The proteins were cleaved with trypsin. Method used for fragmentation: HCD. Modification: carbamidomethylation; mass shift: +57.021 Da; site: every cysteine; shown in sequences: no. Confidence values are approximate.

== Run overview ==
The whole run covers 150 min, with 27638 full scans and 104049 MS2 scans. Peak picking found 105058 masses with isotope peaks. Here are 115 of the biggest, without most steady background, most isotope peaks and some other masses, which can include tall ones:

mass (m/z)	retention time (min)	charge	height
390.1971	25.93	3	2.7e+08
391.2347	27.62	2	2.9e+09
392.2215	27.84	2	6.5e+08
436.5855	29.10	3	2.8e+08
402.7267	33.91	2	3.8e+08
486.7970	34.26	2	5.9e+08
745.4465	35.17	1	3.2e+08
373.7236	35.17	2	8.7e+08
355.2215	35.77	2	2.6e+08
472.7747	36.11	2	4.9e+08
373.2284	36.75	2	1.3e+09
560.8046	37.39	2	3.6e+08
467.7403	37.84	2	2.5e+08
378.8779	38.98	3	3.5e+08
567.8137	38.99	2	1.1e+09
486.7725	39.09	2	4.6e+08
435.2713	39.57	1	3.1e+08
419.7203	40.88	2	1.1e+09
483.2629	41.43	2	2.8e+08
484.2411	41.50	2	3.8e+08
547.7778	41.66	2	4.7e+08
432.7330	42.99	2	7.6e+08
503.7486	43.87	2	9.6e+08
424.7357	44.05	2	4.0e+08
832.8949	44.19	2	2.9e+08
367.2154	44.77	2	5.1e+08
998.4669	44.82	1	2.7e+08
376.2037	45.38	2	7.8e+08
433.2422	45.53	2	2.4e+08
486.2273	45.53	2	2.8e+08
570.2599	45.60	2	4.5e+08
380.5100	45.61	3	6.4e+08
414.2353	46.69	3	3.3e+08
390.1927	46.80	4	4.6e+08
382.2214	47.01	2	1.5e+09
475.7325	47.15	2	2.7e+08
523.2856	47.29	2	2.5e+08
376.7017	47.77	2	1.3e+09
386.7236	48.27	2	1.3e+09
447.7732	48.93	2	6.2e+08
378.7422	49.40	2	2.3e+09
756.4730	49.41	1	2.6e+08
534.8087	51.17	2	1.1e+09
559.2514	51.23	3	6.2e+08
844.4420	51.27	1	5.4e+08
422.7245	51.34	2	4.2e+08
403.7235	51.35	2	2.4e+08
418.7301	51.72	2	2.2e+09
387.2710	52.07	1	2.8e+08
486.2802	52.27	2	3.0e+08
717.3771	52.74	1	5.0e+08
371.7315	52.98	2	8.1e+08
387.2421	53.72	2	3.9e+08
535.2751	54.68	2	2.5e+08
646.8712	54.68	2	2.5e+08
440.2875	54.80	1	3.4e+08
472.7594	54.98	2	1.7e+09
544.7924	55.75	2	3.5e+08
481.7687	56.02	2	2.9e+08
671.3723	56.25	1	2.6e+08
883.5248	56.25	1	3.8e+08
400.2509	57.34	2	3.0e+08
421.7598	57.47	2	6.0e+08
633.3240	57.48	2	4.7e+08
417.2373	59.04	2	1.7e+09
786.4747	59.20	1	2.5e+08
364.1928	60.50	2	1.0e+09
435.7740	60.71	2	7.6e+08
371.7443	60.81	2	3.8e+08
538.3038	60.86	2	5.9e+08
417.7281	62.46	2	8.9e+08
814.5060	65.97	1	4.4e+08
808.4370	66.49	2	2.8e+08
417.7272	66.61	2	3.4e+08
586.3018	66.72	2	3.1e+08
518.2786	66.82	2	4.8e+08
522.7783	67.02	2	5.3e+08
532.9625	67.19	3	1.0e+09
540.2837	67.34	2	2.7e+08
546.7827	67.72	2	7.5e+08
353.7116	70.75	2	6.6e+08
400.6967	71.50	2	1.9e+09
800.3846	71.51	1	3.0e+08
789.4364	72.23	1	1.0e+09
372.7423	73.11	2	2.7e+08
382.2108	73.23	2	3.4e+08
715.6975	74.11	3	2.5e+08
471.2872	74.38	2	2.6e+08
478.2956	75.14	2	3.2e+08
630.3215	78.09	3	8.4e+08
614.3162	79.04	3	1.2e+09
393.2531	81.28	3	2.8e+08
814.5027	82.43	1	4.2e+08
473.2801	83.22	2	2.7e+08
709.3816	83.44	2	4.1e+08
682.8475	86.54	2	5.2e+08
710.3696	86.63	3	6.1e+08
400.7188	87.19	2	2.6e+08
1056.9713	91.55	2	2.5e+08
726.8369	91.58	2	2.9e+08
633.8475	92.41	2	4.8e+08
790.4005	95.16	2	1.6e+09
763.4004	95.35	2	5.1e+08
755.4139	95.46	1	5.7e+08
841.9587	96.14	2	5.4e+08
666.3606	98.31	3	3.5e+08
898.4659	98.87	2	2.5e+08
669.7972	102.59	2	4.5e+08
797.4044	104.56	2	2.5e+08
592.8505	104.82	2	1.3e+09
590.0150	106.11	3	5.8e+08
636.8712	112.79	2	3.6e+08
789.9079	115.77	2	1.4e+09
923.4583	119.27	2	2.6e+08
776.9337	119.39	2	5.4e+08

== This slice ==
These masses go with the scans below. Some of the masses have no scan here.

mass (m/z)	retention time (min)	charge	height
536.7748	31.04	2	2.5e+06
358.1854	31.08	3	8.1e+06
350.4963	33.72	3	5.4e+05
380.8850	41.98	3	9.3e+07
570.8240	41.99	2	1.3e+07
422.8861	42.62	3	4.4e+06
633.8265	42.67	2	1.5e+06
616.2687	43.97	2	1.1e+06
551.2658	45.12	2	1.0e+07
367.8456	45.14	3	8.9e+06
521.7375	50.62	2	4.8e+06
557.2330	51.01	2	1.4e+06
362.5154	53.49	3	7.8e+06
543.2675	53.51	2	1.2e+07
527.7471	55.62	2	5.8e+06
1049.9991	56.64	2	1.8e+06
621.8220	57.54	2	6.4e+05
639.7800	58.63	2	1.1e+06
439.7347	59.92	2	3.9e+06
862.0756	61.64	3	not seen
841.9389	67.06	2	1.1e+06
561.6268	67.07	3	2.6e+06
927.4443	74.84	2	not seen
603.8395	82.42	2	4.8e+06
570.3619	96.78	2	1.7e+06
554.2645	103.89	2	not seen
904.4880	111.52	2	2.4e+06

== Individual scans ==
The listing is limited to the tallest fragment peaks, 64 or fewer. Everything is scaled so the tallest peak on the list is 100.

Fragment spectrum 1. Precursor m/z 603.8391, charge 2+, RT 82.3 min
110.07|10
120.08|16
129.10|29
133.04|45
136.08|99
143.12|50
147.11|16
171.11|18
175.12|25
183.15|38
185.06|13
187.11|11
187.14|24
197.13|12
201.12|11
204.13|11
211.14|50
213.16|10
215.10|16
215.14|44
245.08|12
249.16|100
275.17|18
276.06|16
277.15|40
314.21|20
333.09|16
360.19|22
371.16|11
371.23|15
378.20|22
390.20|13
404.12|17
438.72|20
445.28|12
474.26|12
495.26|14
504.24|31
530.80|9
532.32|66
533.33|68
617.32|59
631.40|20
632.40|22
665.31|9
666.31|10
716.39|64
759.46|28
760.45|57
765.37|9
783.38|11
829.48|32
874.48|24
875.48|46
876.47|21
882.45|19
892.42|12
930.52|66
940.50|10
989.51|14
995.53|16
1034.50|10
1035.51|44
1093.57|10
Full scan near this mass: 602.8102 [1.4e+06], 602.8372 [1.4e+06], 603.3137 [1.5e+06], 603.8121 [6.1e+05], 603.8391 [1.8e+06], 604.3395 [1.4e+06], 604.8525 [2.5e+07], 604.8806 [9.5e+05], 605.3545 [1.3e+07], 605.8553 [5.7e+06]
Candidate: LYTLVINDAGK
ID confidence: 99%
Peak identities:
ion	m/z
y1 +K	147.11
y2 +G	204.13
y3 +A	275.17
y4 +D	390.20
y5 +N	504.24
y6 +I	617.32
y7 +V	716.39
y8 +L	829.48
y9 +T	930.52
b2 +LY	277.15
b3 +T	378.20
y1-H2O	129.10
y2-NH3	187.11
b3-H2O	360.19
a2	249.16
internal-TLV	314.21
imm Y	136.08

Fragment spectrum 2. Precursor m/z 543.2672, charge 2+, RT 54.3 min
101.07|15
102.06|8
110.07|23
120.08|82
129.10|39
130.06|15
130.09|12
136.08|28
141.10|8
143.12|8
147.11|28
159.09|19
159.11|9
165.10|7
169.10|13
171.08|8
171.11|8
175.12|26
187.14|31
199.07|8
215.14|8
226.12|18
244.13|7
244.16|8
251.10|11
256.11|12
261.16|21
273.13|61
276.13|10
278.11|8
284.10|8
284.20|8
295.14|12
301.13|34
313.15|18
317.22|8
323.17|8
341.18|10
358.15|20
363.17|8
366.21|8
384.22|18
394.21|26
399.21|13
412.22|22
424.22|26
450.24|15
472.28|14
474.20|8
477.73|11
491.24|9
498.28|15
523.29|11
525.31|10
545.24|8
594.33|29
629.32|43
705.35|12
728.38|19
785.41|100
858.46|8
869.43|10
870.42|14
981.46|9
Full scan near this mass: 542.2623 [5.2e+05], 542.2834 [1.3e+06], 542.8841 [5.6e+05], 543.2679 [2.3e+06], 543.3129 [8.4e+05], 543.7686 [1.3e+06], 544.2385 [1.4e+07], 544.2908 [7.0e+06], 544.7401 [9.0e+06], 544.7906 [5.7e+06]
Candidate: NWGVMVSHR
ID confidence: 99%
Peak identities:
ion	m/z
y1 +R	175.12
y3 +SH	399.21
y4 +V	498.28
y5 +M	629.32
y6 +V	728.38
y7 +G	785.41
b2 +NW	301.13
b3 +G	358.15
y8-NH3(2+)	477.73
b2-NH3	284.10
a2	273.13
imm H	110.07
imm W	159.09

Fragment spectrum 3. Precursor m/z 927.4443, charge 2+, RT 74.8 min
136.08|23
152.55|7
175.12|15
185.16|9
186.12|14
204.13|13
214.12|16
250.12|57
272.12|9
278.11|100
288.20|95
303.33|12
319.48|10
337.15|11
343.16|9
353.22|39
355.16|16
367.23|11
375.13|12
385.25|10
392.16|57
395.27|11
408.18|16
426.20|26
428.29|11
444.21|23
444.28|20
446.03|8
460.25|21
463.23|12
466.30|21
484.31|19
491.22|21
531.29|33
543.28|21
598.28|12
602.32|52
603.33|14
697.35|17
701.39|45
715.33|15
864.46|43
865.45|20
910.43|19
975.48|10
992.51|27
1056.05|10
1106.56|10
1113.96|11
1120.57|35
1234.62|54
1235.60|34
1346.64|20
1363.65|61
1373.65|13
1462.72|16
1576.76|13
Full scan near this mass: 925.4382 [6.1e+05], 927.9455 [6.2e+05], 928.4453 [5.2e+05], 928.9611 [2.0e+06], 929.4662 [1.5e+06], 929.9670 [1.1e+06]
Candidate: NYNVENQQYVAAGDLR
ID confidence: 99%
Peak identities:
ion	m/z
y1 +R	175.12
y2 +L	288.20
y4 +GD	460.25
y5 +A	531.29
y6 +A	602.32
y7 +V	701.39
y8 +Y	864.46
y9 +Q	992.51
y10 +Q	1120.57
y11 +N	1234.62
y12 +E	1363.65
y13 +V	1462.72
y14 +N	1576.76
b2 +NY	278.11
b3 +N	392.16
b4 +V	491.22
y9-NH3	975.48
y12-NH3	1346.64
b3-NH3	375.13
a2	250.12
a4	463.23
internal-NV-CO	186.12
internal-NV	214.12
imm Y	136.08

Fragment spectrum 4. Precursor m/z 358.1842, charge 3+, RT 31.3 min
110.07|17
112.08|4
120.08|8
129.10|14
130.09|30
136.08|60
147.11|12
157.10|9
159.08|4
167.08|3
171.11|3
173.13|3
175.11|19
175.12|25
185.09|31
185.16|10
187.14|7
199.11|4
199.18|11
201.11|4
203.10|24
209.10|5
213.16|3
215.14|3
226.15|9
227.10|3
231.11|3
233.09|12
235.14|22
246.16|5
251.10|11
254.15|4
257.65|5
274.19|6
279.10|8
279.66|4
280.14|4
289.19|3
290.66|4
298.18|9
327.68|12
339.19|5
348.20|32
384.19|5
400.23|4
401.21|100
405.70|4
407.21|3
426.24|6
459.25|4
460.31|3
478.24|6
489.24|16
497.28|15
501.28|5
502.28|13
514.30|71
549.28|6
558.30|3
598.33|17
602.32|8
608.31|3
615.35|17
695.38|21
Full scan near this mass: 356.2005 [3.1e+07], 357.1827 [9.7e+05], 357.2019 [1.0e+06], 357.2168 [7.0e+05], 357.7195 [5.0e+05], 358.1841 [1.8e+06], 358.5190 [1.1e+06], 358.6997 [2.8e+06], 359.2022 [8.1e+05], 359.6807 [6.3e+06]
Candidate: VYDPTAHAAK
ID confidence: 99%
Peak identities:
ion	m/z
y1 +K	147.11
y3 +AA	289.19
y4 +H	426.24
y5 +A	497.28
y6 +T	598.33
y7 +P	695.38
y7(2+)	348.20
y8(2+) +D	405.70
y1-H2O	129.10
y1-NH3	130.09
y6-H2O(2+)	290.66
y7-H2O(2+)	339.19
y9-H2O(2+)	478.24
a2	235.14
internal-AHA	280.14
internal-PTAH	407.21
internal-PTAHAA	549.28
imm H	110.07
imm Y	136.08

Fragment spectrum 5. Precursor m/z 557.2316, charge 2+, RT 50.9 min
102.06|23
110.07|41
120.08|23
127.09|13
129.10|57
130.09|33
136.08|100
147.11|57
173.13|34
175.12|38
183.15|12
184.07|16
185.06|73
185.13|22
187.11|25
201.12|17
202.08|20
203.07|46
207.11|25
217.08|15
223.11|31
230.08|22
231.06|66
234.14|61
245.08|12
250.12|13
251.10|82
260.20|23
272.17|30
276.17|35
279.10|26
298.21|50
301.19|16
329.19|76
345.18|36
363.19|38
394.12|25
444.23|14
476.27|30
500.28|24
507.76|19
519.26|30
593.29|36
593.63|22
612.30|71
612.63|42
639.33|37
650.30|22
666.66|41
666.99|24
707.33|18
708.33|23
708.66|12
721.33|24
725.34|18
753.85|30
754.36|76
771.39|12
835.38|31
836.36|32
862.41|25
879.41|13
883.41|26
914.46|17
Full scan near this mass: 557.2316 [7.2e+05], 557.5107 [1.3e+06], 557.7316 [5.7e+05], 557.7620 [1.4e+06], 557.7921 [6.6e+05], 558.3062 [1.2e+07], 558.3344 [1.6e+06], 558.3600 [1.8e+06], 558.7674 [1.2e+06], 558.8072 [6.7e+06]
Candidate: DDEDYIESK
ID confidence: 99%
Peak identities:
ion	m/z
y1 +K	147.11
y2 +S	234.14
y3 +E	363.19
y4 +I	476.27
y5 +Y	639.33
y6 +D	754.36
y7 +E	883.41
b2 +DD	231.06
y1-H2O	129.10
y1-NH3	130.09
y3-H2O	345.18
a2	203.07
imm E	102.06
imm Y	136.08
Probably co-isolated: DYDAMGADTR, 2+, precursor 557.73. Ions: y1 175.12, y2 276.17, b2 279.10, b3 394.12, y5 519.26, y6 650.30, y7 721.33, y8 836.36

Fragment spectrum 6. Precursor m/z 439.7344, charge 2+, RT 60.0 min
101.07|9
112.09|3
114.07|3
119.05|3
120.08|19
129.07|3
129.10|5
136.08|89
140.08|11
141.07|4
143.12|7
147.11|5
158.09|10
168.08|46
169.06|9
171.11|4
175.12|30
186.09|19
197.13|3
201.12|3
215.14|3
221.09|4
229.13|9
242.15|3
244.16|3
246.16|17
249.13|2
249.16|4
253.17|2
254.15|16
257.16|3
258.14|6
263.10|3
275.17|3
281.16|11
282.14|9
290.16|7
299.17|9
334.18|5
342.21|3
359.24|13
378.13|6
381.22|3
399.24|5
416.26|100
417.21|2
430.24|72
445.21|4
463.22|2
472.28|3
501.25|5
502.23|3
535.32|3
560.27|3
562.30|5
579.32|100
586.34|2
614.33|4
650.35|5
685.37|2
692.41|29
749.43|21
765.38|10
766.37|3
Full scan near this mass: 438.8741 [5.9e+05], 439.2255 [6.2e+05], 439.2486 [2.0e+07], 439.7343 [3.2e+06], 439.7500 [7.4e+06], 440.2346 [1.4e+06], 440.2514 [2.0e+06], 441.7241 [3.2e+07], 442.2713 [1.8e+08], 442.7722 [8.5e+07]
Candidate: no confident match

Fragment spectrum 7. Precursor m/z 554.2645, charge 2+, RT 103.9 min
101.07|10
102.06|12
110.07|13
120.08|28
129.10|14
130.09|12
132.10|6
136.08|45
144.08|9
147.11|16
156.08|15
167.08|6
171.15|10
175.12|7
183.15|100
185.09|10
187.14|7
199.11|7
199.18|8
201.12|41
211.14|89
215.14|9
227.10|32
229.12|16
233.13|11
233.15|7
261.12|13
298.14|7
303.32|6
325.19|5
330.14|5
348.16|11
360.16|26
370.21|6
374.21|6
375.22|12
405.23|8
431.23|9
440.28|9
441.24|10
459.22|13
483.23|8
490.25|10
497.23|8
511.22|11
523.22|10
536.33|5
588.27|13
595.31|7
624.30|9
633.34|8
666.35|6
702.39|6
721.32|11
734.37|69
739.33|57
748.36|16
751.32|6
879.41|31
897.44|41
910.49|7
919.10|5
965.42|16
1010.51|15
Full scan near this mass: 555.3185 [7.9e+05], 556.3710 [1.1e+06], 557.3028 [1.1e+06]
Candidate: DIMDIDVMR
ID confidence: 99%
Peak identities:
ion	m/z
y1 +R	175.12
y3 +VM	405.23
y5 +ID	633.34
y6 +D	748.36
y7 +M	879.41
b2 +DI	229.12
b3 +M	360.16
b5 +DI	588.27
a2	201.12

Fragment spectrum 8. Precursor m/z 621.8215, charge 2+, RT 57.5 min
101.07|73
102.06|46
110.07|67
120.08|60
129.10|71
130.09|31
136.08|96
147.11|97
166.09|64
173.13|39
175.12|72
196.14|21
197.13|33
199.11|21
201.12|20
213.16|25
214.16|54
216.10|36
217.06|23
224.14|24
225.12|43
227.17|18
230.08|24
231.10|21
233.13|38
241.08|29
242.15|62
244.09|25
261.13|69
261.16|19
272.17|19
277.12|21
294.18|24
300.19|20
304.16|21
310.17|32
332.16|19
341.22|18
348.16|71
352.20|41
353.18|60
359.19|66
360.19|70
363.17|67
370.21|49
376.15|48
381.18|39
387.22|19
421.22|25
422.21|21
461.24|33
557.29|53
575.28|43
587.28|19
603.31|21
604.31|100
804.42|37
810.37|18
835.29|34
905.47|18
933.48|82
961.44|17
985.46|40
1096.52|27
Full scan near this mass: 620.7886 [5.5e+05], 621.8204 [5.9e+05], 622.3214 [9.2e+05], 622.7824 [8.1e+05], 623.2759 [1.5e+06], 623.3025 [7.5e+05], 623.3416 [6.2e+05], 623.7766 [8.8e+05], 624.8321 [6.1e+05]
Candidate: unidentified

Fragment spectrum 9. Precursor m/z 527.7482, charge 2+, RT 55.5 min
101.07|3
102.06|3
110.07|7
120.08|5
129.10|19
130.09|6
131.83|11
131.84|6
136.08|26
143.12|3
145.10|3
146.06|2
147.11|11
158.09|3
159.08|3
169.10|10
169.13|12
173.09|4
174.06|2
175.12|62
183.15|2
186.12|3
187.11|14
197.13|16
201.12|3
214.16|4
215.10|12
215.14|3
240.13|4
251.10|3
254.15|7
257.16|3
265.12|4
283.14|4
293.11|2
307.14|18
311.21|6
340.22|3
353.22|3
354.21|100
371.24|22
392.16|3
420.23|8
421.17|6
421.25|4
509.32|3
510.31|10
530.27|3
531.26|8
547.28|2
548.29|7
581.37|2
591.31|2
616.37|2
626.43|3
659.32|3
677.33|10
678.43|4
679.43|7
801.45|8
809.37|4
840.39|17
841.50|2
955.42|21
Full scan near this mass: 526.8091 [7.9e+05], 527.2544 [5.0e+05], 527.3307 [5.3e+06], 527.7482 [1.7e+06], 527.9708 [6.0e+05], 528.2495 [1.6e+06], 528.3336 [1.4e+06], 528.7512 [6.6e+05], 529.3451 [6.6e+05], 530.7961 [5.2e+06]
Candidate: VDYEQLCK
ID confidence: 99%
Peak identities:
ion	m/z
y1 +K	147.11
y2 +C	307.14
y3 +L	420.23
y4 +Q	548.29
y5 +E	677.33
y6 +Y	840.39
y7 +D	955.42
b2 +VD	215.10
y1-H2O	129.10
y1-NH3	130.09
y4-H2O	530.27
y4-NH3	531.26
y5-H2O	659.32
a2	187.11
internal-YEQ	421.17
imm Q	101.07
imm E	102.06
imm Y	136.08

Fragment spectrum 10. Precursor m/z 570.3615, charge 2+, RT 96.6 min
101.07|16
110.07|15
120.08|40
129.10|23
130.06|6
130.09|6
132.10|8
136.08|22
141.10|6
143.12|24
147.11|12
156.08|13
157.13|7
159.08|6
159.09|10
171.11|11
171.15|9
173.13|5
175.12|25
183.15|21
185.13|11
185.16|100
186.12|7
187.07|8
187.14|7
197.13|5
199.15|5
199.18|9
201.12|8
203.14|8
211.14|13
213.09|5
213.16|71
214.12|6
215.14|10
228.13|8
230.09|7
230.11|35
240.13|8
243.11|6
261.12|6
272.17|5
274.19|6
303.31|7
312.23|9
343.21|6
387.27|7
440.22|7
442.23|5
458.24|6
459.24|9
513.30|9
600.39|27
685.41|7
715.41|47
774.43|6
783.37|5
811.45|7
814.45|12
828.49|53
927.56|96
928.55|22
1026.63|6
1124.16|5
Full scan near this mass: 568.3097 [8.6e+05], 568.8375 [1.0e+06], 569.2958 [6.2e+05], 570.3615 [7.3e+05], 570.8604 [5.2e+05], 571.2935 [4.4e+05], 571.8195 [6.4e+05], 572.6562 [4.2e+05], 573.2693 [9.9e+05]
Candidate: LVVLDNVIVR
ID confidence: 99%
Peak identities:
ion	m/z
y1 +R	175.12
y2 +V	274.19
y3 +I	387.27
y5 +NV	600.39
y6 +D	715.41
y7 +L	828.49
y8 +V	927.56
y9 +V	1026.63
b2 +LV	213.16
b3 +V	312.23
a2	185.16
internal-NV-CO	186.12
internal-NV	214.12

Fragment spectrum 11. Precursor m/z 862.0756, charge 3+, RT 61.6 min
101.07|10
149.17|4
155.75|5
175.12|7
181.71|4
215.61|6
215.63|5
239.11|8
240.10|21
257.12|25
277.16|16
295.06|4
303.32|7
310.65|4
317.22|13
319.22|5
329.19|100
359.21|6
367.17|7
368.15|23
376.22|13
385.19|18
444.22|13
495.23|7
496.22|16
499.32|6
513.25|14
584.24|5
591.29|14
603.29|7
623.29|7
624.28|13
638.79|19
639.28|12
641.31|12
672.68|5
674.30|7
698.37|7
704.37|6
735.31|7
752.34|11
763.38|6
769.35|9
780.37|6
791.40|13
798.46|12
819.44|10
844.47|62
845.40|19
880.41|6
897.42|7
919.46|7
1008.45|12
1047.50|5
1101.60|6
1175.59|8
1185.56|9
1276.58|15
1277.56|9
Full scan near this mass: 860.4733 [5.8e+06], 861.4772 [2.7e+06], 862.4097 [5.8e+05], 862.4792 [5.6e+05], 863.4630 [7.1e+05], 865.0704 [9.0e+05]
Candidate: QQQQQQQQQQQQQQSIFDPGR
ID confidence: 99%
Peak identities:
ion	m/z
y1 +R	175.12
y3 +PG	329.19
y4 +D	444.22
y5 +F	591.29
y6 +I	704.37
y7 +S	791.40
y8 +Q	919.46
y9 +Q	1047.50
y10 +Q	1175.59
y13(2+) +QQQ	780.37
b2 +QQ	257.12
b3 +Q	385.19
b4 +Q	513.25
b5 +Q	641.31
b6 +Q	769.35
b7 +Q	897.42
b2-H2O	239.11
b2-NH3	240.10
b3-H2O	367.17
b3-NH3	368.15
b4-H2O	495.23
b4-NH3	496.22
b5-H2O	623.29
b5-NH3	624.28
b6-NH3	752.34
b8-NH3	1008.45
a1	101.07

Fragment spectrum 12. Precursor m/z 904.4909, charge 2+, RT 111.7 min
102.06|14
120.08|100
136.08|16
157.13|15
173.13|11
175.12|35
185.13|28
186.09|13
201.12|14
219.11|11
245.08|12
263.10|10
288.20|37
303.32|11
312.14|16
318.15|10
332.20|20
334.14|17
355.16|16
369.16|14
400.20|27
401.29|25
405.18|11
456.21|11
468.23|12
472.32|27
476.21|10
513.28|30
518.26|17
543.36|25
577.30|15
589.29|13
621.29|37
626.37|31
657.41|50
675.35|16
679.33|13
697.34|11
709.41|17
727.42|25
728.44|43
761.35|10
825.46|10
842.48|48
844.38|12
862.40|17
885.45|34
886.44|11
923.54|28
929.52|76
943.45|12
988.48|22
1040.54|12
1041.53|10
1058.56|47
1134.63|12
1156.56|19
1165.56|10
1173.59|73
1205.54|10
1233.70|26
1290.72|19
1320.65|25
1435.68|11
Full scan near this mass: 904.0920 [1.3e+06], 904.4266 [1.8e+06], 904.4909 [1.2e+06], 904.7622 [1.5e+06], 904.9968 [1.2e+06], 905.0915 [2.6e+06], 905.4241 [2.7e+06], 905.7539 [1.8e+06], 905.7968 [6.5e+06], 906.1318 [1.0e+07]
Candidate: YVHLITPVPGGVGPMTVA
ID confidence: 90%
Peak identities:
ion	m/z
y5	518.26
y10	885.45
b3 +YVH	400.20
b4 +L	513.28
b5 +I	626.37
b6 +T	727.42
b8 +PV	923.54
b11 +PGG	1134.63
b12 +V	1233.70
b13 +G	1290.72
b6-H2O	709.41
imm Y	136.08

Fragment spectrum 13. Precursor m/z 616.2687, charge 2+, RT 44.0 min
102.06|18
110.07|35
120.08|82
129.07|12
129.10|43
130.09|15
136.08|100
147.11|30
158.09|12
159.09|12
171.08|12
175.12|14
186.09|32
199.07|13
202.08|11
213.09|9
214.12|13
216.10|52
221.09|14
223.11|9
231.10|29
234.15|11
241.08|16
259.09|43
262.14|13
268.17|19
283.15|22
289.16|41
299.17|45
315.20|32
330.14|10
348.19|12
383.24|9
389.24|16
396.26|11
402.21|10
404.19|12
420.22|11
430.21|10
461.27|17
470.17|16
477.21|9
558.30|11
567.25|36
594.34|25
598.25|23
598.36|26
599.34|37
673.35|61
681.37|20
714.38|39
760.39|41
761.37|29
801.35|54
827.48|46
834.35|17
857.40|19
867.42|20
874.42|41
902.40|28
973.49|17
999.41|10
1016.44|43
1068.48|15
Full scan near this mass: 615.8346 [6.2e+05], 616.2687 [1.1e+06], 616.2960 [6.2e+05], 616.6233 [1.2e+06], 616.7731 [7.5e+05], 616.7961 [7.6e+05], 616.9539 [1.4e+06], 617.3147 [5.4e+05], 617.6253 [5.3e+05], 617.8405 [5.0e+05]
Candidate: TNNTSFYDNR
ID confidence: 99%
Peak identities:
ion	m/z
y1 +R	175.12
y2 +N	289.16
y3 +D	404.19
y4 +Y	567.25
y6 +SF	801.35
y7 +T	902.40
y8 +N	1016.44
b2 +TN	216.10
b3 +N	330.14
y1-NH3	158.09
y8-NH3	999.41
b2-NH3	199.07
imm F	120.08
imm Y	136.08
Probably co-isolated: EEVNSPDLNSK, 2+, precursor 616.30. Ions: y1 147.11, y2 234.15, b2 259.09, y3 348.19, y4 461.27, y6 673.35, y7 760.39, y8 874.42, y9 973.49

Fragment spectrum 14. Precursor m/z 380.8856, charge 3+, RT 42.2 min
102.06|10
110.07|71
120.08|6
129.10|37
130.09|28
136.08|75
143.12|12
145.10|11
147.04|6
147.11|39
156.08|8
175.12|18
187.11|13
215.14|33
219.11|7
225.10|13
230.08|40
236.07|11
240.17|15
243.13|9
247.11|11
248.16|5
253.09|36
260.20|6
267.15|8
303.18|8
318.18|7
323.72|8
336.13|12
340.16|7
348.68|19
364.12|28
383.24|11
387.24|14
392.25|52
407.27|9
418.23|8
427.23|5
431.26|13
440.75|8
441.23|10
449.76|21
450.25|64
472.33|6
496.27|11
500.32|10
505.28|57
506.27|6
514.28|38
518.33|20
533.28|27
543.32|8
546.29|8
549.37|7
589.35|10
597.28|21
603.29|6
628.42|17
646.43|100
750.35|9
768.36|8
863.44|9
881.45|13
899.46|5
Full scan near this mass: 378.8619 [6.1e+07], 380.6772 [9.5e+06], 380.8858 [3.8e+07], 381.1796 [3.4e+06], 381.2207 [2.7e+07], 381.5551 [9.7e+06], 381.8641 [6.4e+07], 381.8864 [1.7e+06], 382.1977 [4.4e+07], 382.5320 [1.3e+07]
Candidate: LEDHPK(+14.02)FLK
ID confidence: 90%
Peak identities:
ion	m/z
y1 +K	147.11
y2 +L	260.20
y3 +F	407.27
y4 +K(+14.02)	549.37
y5 +P	646.43
y5(2+)	323.72
y6(2+) +H	392.25
y7(2+) +D	449.76
y8(2+) +E	514.28
b2 +LE	243.13
b7	881.45
b7(2+)	441.23
y1-H2O	129.10
y1-NH3	130.09
y7-H2O(2+)	440.75
y8-H2O(2+)	505.28
b7-H2O	863.44
a2	215.14
internal-DH-CO	225.10
internal-PK(+14.02)	240.17
internal-DH	253.09
internal-PK(+14.02)F	387.24
internal-PK(+14.02)FL	500.32
imm E	102.06
imm H	110.07
imm F	120.08

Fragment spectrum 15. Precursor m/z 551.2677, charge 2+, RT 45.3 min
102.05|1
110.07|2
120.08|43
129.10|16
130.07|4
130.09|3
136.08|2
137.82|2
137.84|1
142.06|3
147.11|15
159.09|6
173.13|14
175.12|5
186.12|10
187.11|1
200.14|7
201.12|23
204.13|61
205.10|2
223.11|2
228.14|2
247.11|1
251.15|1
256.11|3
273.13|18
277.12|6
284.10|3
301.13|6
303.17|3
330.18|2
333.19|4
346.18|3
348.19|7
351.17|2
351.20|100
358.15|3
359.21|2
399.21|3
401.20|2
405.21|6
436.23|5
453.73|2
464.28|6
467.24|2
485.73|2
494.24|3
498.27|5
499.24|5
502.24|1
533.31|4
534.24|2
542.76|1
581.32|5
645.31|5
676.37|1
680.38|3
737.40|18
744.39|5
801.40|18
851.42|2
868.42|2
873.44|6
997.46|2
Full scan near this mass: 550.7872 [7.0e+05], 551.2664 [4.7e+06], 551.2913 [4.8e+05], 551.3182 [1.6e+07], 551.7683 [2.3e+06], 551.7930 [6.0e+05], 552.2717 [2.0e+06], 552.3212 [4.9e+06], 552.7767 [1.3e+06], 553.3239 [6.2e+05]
Against scan 2, the neutral mass is about 16.00 Da heavier. Recurring here: scan 2's b2, b3, y1, y3 and y4. Shifted by that mass: scan 2's y5 to 645.31, y7 to 801.40.
Candidate: NWGVM(+15.99)VSHR
ID confidence: 95%
Peak identities:
ion	m/z
y1 +R	175.12
y3 +SH	399.21
y4 +V	498.27
y5 +M(+15.99)	645.31
y7 +GV	801.40
y7(2+)	401.20
y8(2+) +W	494.24
b2 +NW	301.13
b3 +G	358.15
y5-CH4SO	581.32
y6-CH4SO	680.38
y7-CH4SO	737.40
y8-NH3(2+)	485.73
b2-NH3	284.10
a2	273.13
precursor-NH3(2+)	542.76
imm H	110.07
imm W	159.09

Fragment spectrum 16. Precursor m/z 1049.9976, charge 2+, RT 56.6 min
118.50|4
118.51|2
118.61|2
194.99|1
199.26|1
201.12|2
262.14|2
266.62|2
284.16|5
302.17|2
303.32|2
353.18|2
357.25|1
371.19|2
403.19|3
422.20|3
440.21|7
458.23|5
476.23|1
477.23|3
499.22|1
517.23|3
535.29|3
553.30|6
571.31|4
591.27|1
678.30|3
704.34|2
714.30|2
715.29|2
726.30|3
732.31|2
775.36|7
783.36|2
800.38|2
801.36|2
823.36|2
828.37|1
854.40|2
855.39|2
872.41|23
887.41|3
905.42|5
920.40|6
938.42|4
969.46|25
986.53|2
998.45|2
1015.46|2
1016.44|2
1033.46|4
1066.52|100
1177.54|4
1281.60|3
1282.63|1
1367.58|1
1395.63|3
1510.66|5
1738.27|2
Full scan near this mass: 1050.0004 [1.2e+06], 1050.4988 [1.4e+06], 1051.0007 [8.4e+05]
Candidate: STISSIDNSQPPPPSNTNDK
ID confidence: 99%
Peak identities:
ion	m/z
y2 +DK	262.14
y4 +TN	477.23
y5 +N	591.27
y6 +S	678.30
y7 +P	775.36
y8 +P	872.41
y9 +P	969.46
y10 +P	1066.52
y12 +SQ	1281.60
y13 +N	1395.63
y14 +D	1510.66
b3 +STI	302.17
b5 +SS	476.23
b7 +ID	704.34
b9 +NS	905.42
b10 +Q	1033.46
y8-H2O	854.40
y8-NH3	855.39
y11-NH3	1177.54
b3-H2O	284.16
b4-H2O	371.19
b5-H2O	458.23
b6-H2O	571.31
b8-H2O	800.38
b8-NH3	801.36
b9-H2O	887.41
b10-H2O	1015.46
b10-NH3	1016.44
internal-IS	201.12

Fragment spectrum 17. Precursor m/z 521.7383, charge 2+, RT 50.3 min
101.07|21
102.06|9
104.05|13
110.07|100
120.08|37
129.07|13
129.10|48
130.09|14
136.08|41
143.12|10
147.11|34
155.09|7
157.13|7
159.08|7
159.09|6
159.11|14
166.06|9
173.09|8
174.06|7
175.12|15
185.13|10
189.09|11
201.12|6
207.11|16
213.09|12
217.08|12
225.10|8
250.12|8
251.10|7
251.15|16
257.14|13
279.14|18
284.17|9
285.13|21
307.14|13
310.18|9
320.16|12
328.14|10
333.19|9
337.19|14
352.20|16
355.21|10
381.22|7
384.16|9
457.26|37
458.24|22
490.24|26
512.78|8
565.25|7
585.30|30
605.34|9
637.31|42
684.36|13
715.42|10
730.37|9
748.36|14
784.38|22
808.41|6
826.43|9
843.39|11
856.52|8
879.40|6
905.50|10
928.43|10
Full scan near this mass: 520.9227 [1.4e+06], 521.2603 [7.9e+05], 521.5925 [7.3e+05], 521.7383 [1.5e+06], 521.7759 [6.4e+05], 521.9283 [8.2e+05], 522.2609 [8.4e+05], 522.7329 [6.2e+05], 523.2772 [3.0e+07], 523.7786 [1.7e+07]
Candidate: GGGSFFSNNR
ID confidence: 90%
Peak identities:
ion	m/z
y1 +R	175.12
y4 +SNN	490.24
y5 +F	637.31
y6 +F	784.38
y8 +GS	928.43
imm F	120.08
Probably co-isolated: IHTPSPDMVTEAHK, 3+, precursor 521.60. Ions: y1 147.11, b2 251.15, y2 284.17, b3 352.20, y3 355.21, y5 585.30, y6 684.36, b7 748.36, b8 879.40

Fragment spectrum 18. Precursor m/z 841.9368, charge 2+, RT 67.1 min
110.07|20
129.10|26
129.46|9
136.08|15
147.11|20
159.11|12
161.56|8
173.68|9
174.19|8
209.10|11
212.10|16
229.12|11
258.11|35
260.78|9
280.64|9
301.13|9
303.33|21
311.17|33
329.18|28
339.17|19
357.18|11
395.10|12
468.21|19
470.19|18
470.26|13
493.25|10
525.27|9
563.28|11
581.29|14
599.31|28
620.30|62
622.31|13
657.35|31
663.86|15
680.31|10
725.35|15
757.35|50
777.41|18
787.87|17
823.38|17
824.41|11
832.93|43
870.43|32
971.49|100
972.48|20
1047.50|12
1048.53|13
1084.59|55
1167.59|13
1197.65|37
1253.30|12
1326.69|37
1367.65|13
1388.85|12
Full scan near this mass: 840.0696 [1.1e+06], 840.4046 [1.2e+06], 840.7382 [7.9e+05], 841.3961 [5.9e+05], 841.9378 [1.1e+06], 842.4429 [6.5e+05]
Candidate: EAGVELITLHGSQNSK
ID confidence: 99%
Peak identities:
ion	m/z
y1 +K	147.11
y5	563.28
y6 +G	620.30
y7 +H	757.35
y8 +L	870.43
y9 +T	971.49
y10 +I	1084.59
y11 +L	1197.65
y12 +E	1326.69
y12(2+)	663.86
y15(2+) +AGV	777.41
b3 +EAG	258.11
b4 +V	357.18
b6 +EL	599.31
y1-H2O	129.10
b4-H2O	339.17
b5-H2O	468.21
b6-H2O	581.29
a4	329.18
precursor-H2O(2+)	832.93
internal-VE	229.12
imm H	110.07

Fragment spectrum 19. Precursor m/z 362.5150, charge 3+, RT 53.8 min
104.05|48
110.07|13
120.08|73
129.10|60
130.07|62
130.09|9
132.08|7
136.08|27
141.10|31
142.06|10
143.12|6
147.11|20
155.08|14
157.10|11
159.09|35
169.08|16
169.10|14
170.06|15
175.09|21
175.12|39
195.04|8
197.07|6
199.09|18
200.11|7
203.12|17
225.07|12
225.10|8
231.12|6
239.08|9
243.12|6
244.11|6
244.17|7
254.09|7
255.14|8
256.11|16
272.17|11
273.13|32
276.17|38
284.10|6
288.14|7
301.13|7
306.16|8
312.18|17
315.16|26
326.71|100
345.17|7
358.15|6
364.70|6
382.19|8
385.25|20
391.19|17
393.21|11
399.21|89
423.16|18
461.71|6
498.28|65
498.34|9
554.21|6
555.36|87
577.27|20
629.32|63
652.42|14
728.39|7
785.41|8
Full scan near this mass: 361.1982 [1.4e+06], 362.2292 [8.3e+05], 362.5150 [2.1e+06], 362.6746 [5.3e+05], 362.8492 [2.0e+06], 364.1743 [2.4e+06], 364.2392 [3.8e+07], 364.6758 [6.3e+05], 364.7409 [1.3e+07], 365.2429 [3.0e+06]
The same neutral mass as scan 2, in a different charge state. The peaks in common include scan 2's b2, b3, y1, y3, y4, y5, y6 and y7.
Candidate: NWGVMVSHR
ID confidence: 99%
Peak identities:
ion	m/z
y1 +R	175.12
y2 +H	312.18
y3 +S	399.21
y3(2+)	200.11
y4 +V	498.28
y5 +M	629.32
y5(2+)	315.16
y6 +V	728.39
y6(2+)	364.70
y7 +G	785.41
y7(2+)	393.21
b2 +NW	301.13
b3 +G	358.15
y3-NH3	382.19
y5-H2O(2+)	306.16
b2-NH3	284.10
a2	273.13
internal-GVM	288.14
imm M	104.05
imm H	110.07
imm W	159.09

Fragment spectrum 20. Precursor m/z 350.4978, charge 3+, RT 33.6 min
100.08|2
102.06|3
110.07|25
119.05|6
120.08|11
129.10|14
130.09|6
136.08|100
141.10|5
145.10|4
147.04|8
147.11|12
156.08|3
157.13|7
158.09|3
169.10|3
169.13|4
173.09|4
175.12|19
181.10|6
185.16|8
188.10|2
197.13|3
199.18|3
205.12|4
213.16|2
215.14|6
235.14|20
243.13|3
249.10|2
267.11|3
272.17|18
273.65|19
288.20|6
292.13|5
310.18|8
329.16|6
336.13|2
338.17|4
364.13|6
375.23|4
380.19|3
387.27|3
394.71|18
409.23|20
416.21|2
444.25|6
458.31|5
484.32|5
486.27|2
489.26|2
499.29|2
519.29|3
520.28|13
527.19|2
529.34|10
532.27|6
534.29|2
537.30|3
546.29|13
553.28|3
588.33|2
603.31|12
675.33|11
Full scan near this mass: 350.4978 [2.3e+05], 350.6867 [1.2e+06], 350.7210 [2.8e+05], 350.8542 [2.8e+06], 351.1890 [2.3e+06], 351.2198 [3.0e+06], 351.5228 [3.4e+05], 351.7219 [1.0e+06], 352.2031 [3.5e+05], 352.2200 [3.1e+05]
Candidate: SEASEHHPR
ID confidence: 98%
Peak identities:
ion	m/z
y1 +R	175.12
y2 +P	272.17
y3 +H	409.23
y3(2+)	205.12
y4 +H	546.29
y4(2+)	273.65
y5 +E	675.33
y5(2+)	338.17
y1-NH3	158.09
y5-H2O(2+)	329.16
imm E	102.06
imm H	110.07

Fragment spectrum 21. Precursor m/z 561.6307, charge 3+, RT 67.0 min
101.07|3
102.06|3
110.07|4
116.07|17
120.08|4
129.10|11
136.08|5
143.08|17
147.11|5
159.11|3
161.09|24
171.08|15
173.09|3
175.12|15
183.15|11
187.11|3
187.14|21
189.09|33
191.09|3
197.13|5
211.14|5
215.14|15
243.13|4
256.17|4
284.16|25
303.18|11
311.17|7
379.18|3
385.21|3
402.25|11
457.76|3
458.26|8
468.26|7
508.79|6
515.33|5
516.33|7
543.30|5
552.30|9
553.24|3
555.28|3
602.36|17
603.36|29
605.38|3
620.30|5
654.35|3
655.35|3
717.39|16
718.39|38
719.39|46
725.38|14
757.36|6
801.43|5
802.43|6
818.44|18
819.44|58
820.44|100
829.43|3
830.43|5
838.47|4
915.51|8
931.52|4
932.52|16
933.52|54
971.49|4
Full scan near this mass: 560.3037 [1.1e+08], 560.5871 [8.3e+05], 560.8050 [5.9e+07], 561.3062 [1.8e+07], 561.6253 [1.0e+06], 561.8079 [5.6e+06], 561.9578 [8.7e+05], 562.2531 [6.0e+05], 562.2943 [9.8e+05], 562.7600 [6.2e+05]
Same neutral mass as scan 18, at another charge and at about the same time. Recurring here: that scan's y1, y6, y7 and y9.
Candidate: EAGVELITLHGSQNSK
ID confidence: 90%
Peak identities:
ion	m/z
y1 +K	147.11
y6	620.30
y7 +H	757.36
y7(2+)	379.18
y9 +TL	971.49
y1-H2O	129.10
a1	102.06
a2	173.09
imm Q	101.07
imm H	110.07

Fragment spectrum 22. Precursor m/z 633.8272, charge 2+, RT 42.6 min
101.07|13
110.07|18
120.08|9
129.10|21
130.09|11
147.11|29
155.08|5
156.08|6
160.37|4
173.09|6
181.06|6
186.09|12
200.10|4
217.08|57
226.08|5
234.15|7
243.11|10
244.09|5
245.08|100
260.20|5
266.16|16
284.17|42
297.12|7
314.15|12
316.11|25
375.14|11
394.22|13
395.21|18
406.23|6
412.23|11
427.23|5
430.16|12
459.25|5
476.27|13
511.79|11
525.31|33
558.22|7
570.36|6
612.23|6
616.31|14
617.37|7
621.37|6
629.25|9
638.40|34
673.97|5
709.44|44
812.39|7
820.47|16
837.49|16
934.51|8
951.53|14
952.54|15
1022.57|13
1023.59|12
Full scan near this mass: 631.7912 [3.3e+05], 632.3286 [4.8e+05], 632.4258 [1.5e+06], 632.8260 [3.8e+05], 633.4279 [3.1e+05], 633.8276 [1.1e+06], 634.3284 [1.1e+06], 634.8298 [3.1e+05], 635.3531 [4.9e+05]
Candidate: DEANQALLQHK
ID confidence: 99%
Peak identities:
ion	m/z
y1 +K	147.11
y2 +H	284.17
y3 +Q	412.23
y4 +L	525.31
y5 +L	638.40
y6 +A	709.44
y7 +Q	837.49
y8 +N	951.53
y8(2+)	476.27
y9 +A	1022.57
y9(2+)	511.79
b2 +DE	245.08
b3 +A	316.11
b4 +N	430.16
b5 +Q	558.22
b6 +A	629.25
y1-H2O	129.10
y1-NH3	130.09
y2-H2O	266.16
y3-H2O	394.22
y3-NH3	395.21
y5-NH3	621.37
y7-NH3	820.47
y8-NH3	934.51
b6-NH3	612.23
a2	217.08
internal-AN	186.09
internal-QA	200.10
internal-NQ	243.11
internal-ANQ	314.15
internal-NQAL	427.23
imm Q	101.07
imm H	110.07
y8 isotope	952.54

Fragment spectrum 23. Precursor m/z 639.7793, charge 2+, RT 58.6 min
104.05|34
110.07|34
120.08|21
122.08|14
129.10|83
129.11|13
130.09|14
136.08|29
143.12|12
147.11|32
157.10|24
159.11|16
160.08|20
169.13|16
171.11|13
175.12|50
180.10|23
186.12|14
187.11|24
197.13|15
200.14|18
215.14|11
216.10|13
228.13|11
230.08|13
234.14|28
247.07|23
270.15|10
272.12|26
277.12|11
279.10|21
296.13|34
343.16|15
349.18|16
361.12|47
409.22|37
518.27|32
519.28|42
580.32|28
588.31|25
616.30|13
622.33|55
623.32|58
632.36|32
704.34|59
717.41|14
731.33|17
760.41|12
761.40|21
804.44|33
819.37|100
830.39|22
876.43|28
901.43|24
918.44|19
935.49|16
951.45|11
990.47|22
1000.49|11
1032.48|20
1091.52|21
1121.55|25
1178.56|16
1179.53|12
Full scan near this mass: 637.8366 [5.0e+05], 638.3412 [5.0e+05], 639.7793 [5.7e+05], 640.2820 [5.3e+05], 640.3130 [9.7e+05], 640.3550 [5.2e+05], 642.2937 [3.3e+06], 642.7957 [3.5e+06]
Candidate: MDNVDWSQQR
ID confidence: 99%
Peak identities:
ion	m/z
y1 +R	175.12
y4 +SQQ	518.27
y5 +W	704.34
y6 +D	819.37
y7 +V	918.44
y8 +N	1032.48
b2 +MD	247.07
b3 +N	361.12
imm M	104.05
imm R	129.11

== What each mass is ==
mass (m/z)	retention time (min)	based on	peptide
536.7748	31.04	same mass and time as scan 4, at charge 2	VYDPTAHAAK
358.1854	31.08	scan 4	VYDPTAHAAK
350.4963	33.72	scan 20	SEASEHHPR
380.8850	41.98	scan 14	LEDHPK(+14.02)FLK
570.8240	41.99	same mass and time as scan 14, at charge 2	LEDHPK(+14.02)FLK
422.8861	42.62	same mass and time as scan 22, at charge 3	DEANQALLQHK
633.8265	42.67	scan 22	DEANQALLQHK
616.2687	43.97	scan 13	TNNTSFYDNR
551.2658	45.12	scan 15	NWGVM(+15.99)VSHR
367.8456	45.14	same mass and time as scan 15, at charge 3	NWGVM(+15.99)VSHR
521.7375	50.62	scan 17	GGGSFFSNNR
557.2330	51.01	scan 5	DDEDYIESK
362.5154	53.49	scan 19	NWGVMVSHR
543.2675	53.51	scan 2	NWGVMVSHR
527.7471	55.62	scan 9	VDYEQLCK
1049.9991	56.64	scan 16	STISSIDNSQPPPPSNTNDK
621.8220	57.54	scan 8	unknown
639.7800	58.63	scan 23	MDNVDWSQQR
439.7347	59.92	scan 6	unknown
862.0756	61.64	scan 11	QQQQQQQQQQQQQQSIFDPGR
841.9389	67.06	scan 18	EAGVELITLHGSQNSK
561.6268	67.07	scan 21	EAGVELITLHGSQNSK
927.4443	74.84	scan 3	NYNVENQQYVAAGDLR
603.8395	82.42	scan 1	LYTLVINDAGK
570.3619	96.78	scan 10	LVVLDNVIVR
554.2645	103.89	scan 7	DIMDIDVMR
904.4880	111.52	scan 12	YVHLITPVPGGVGPMTVA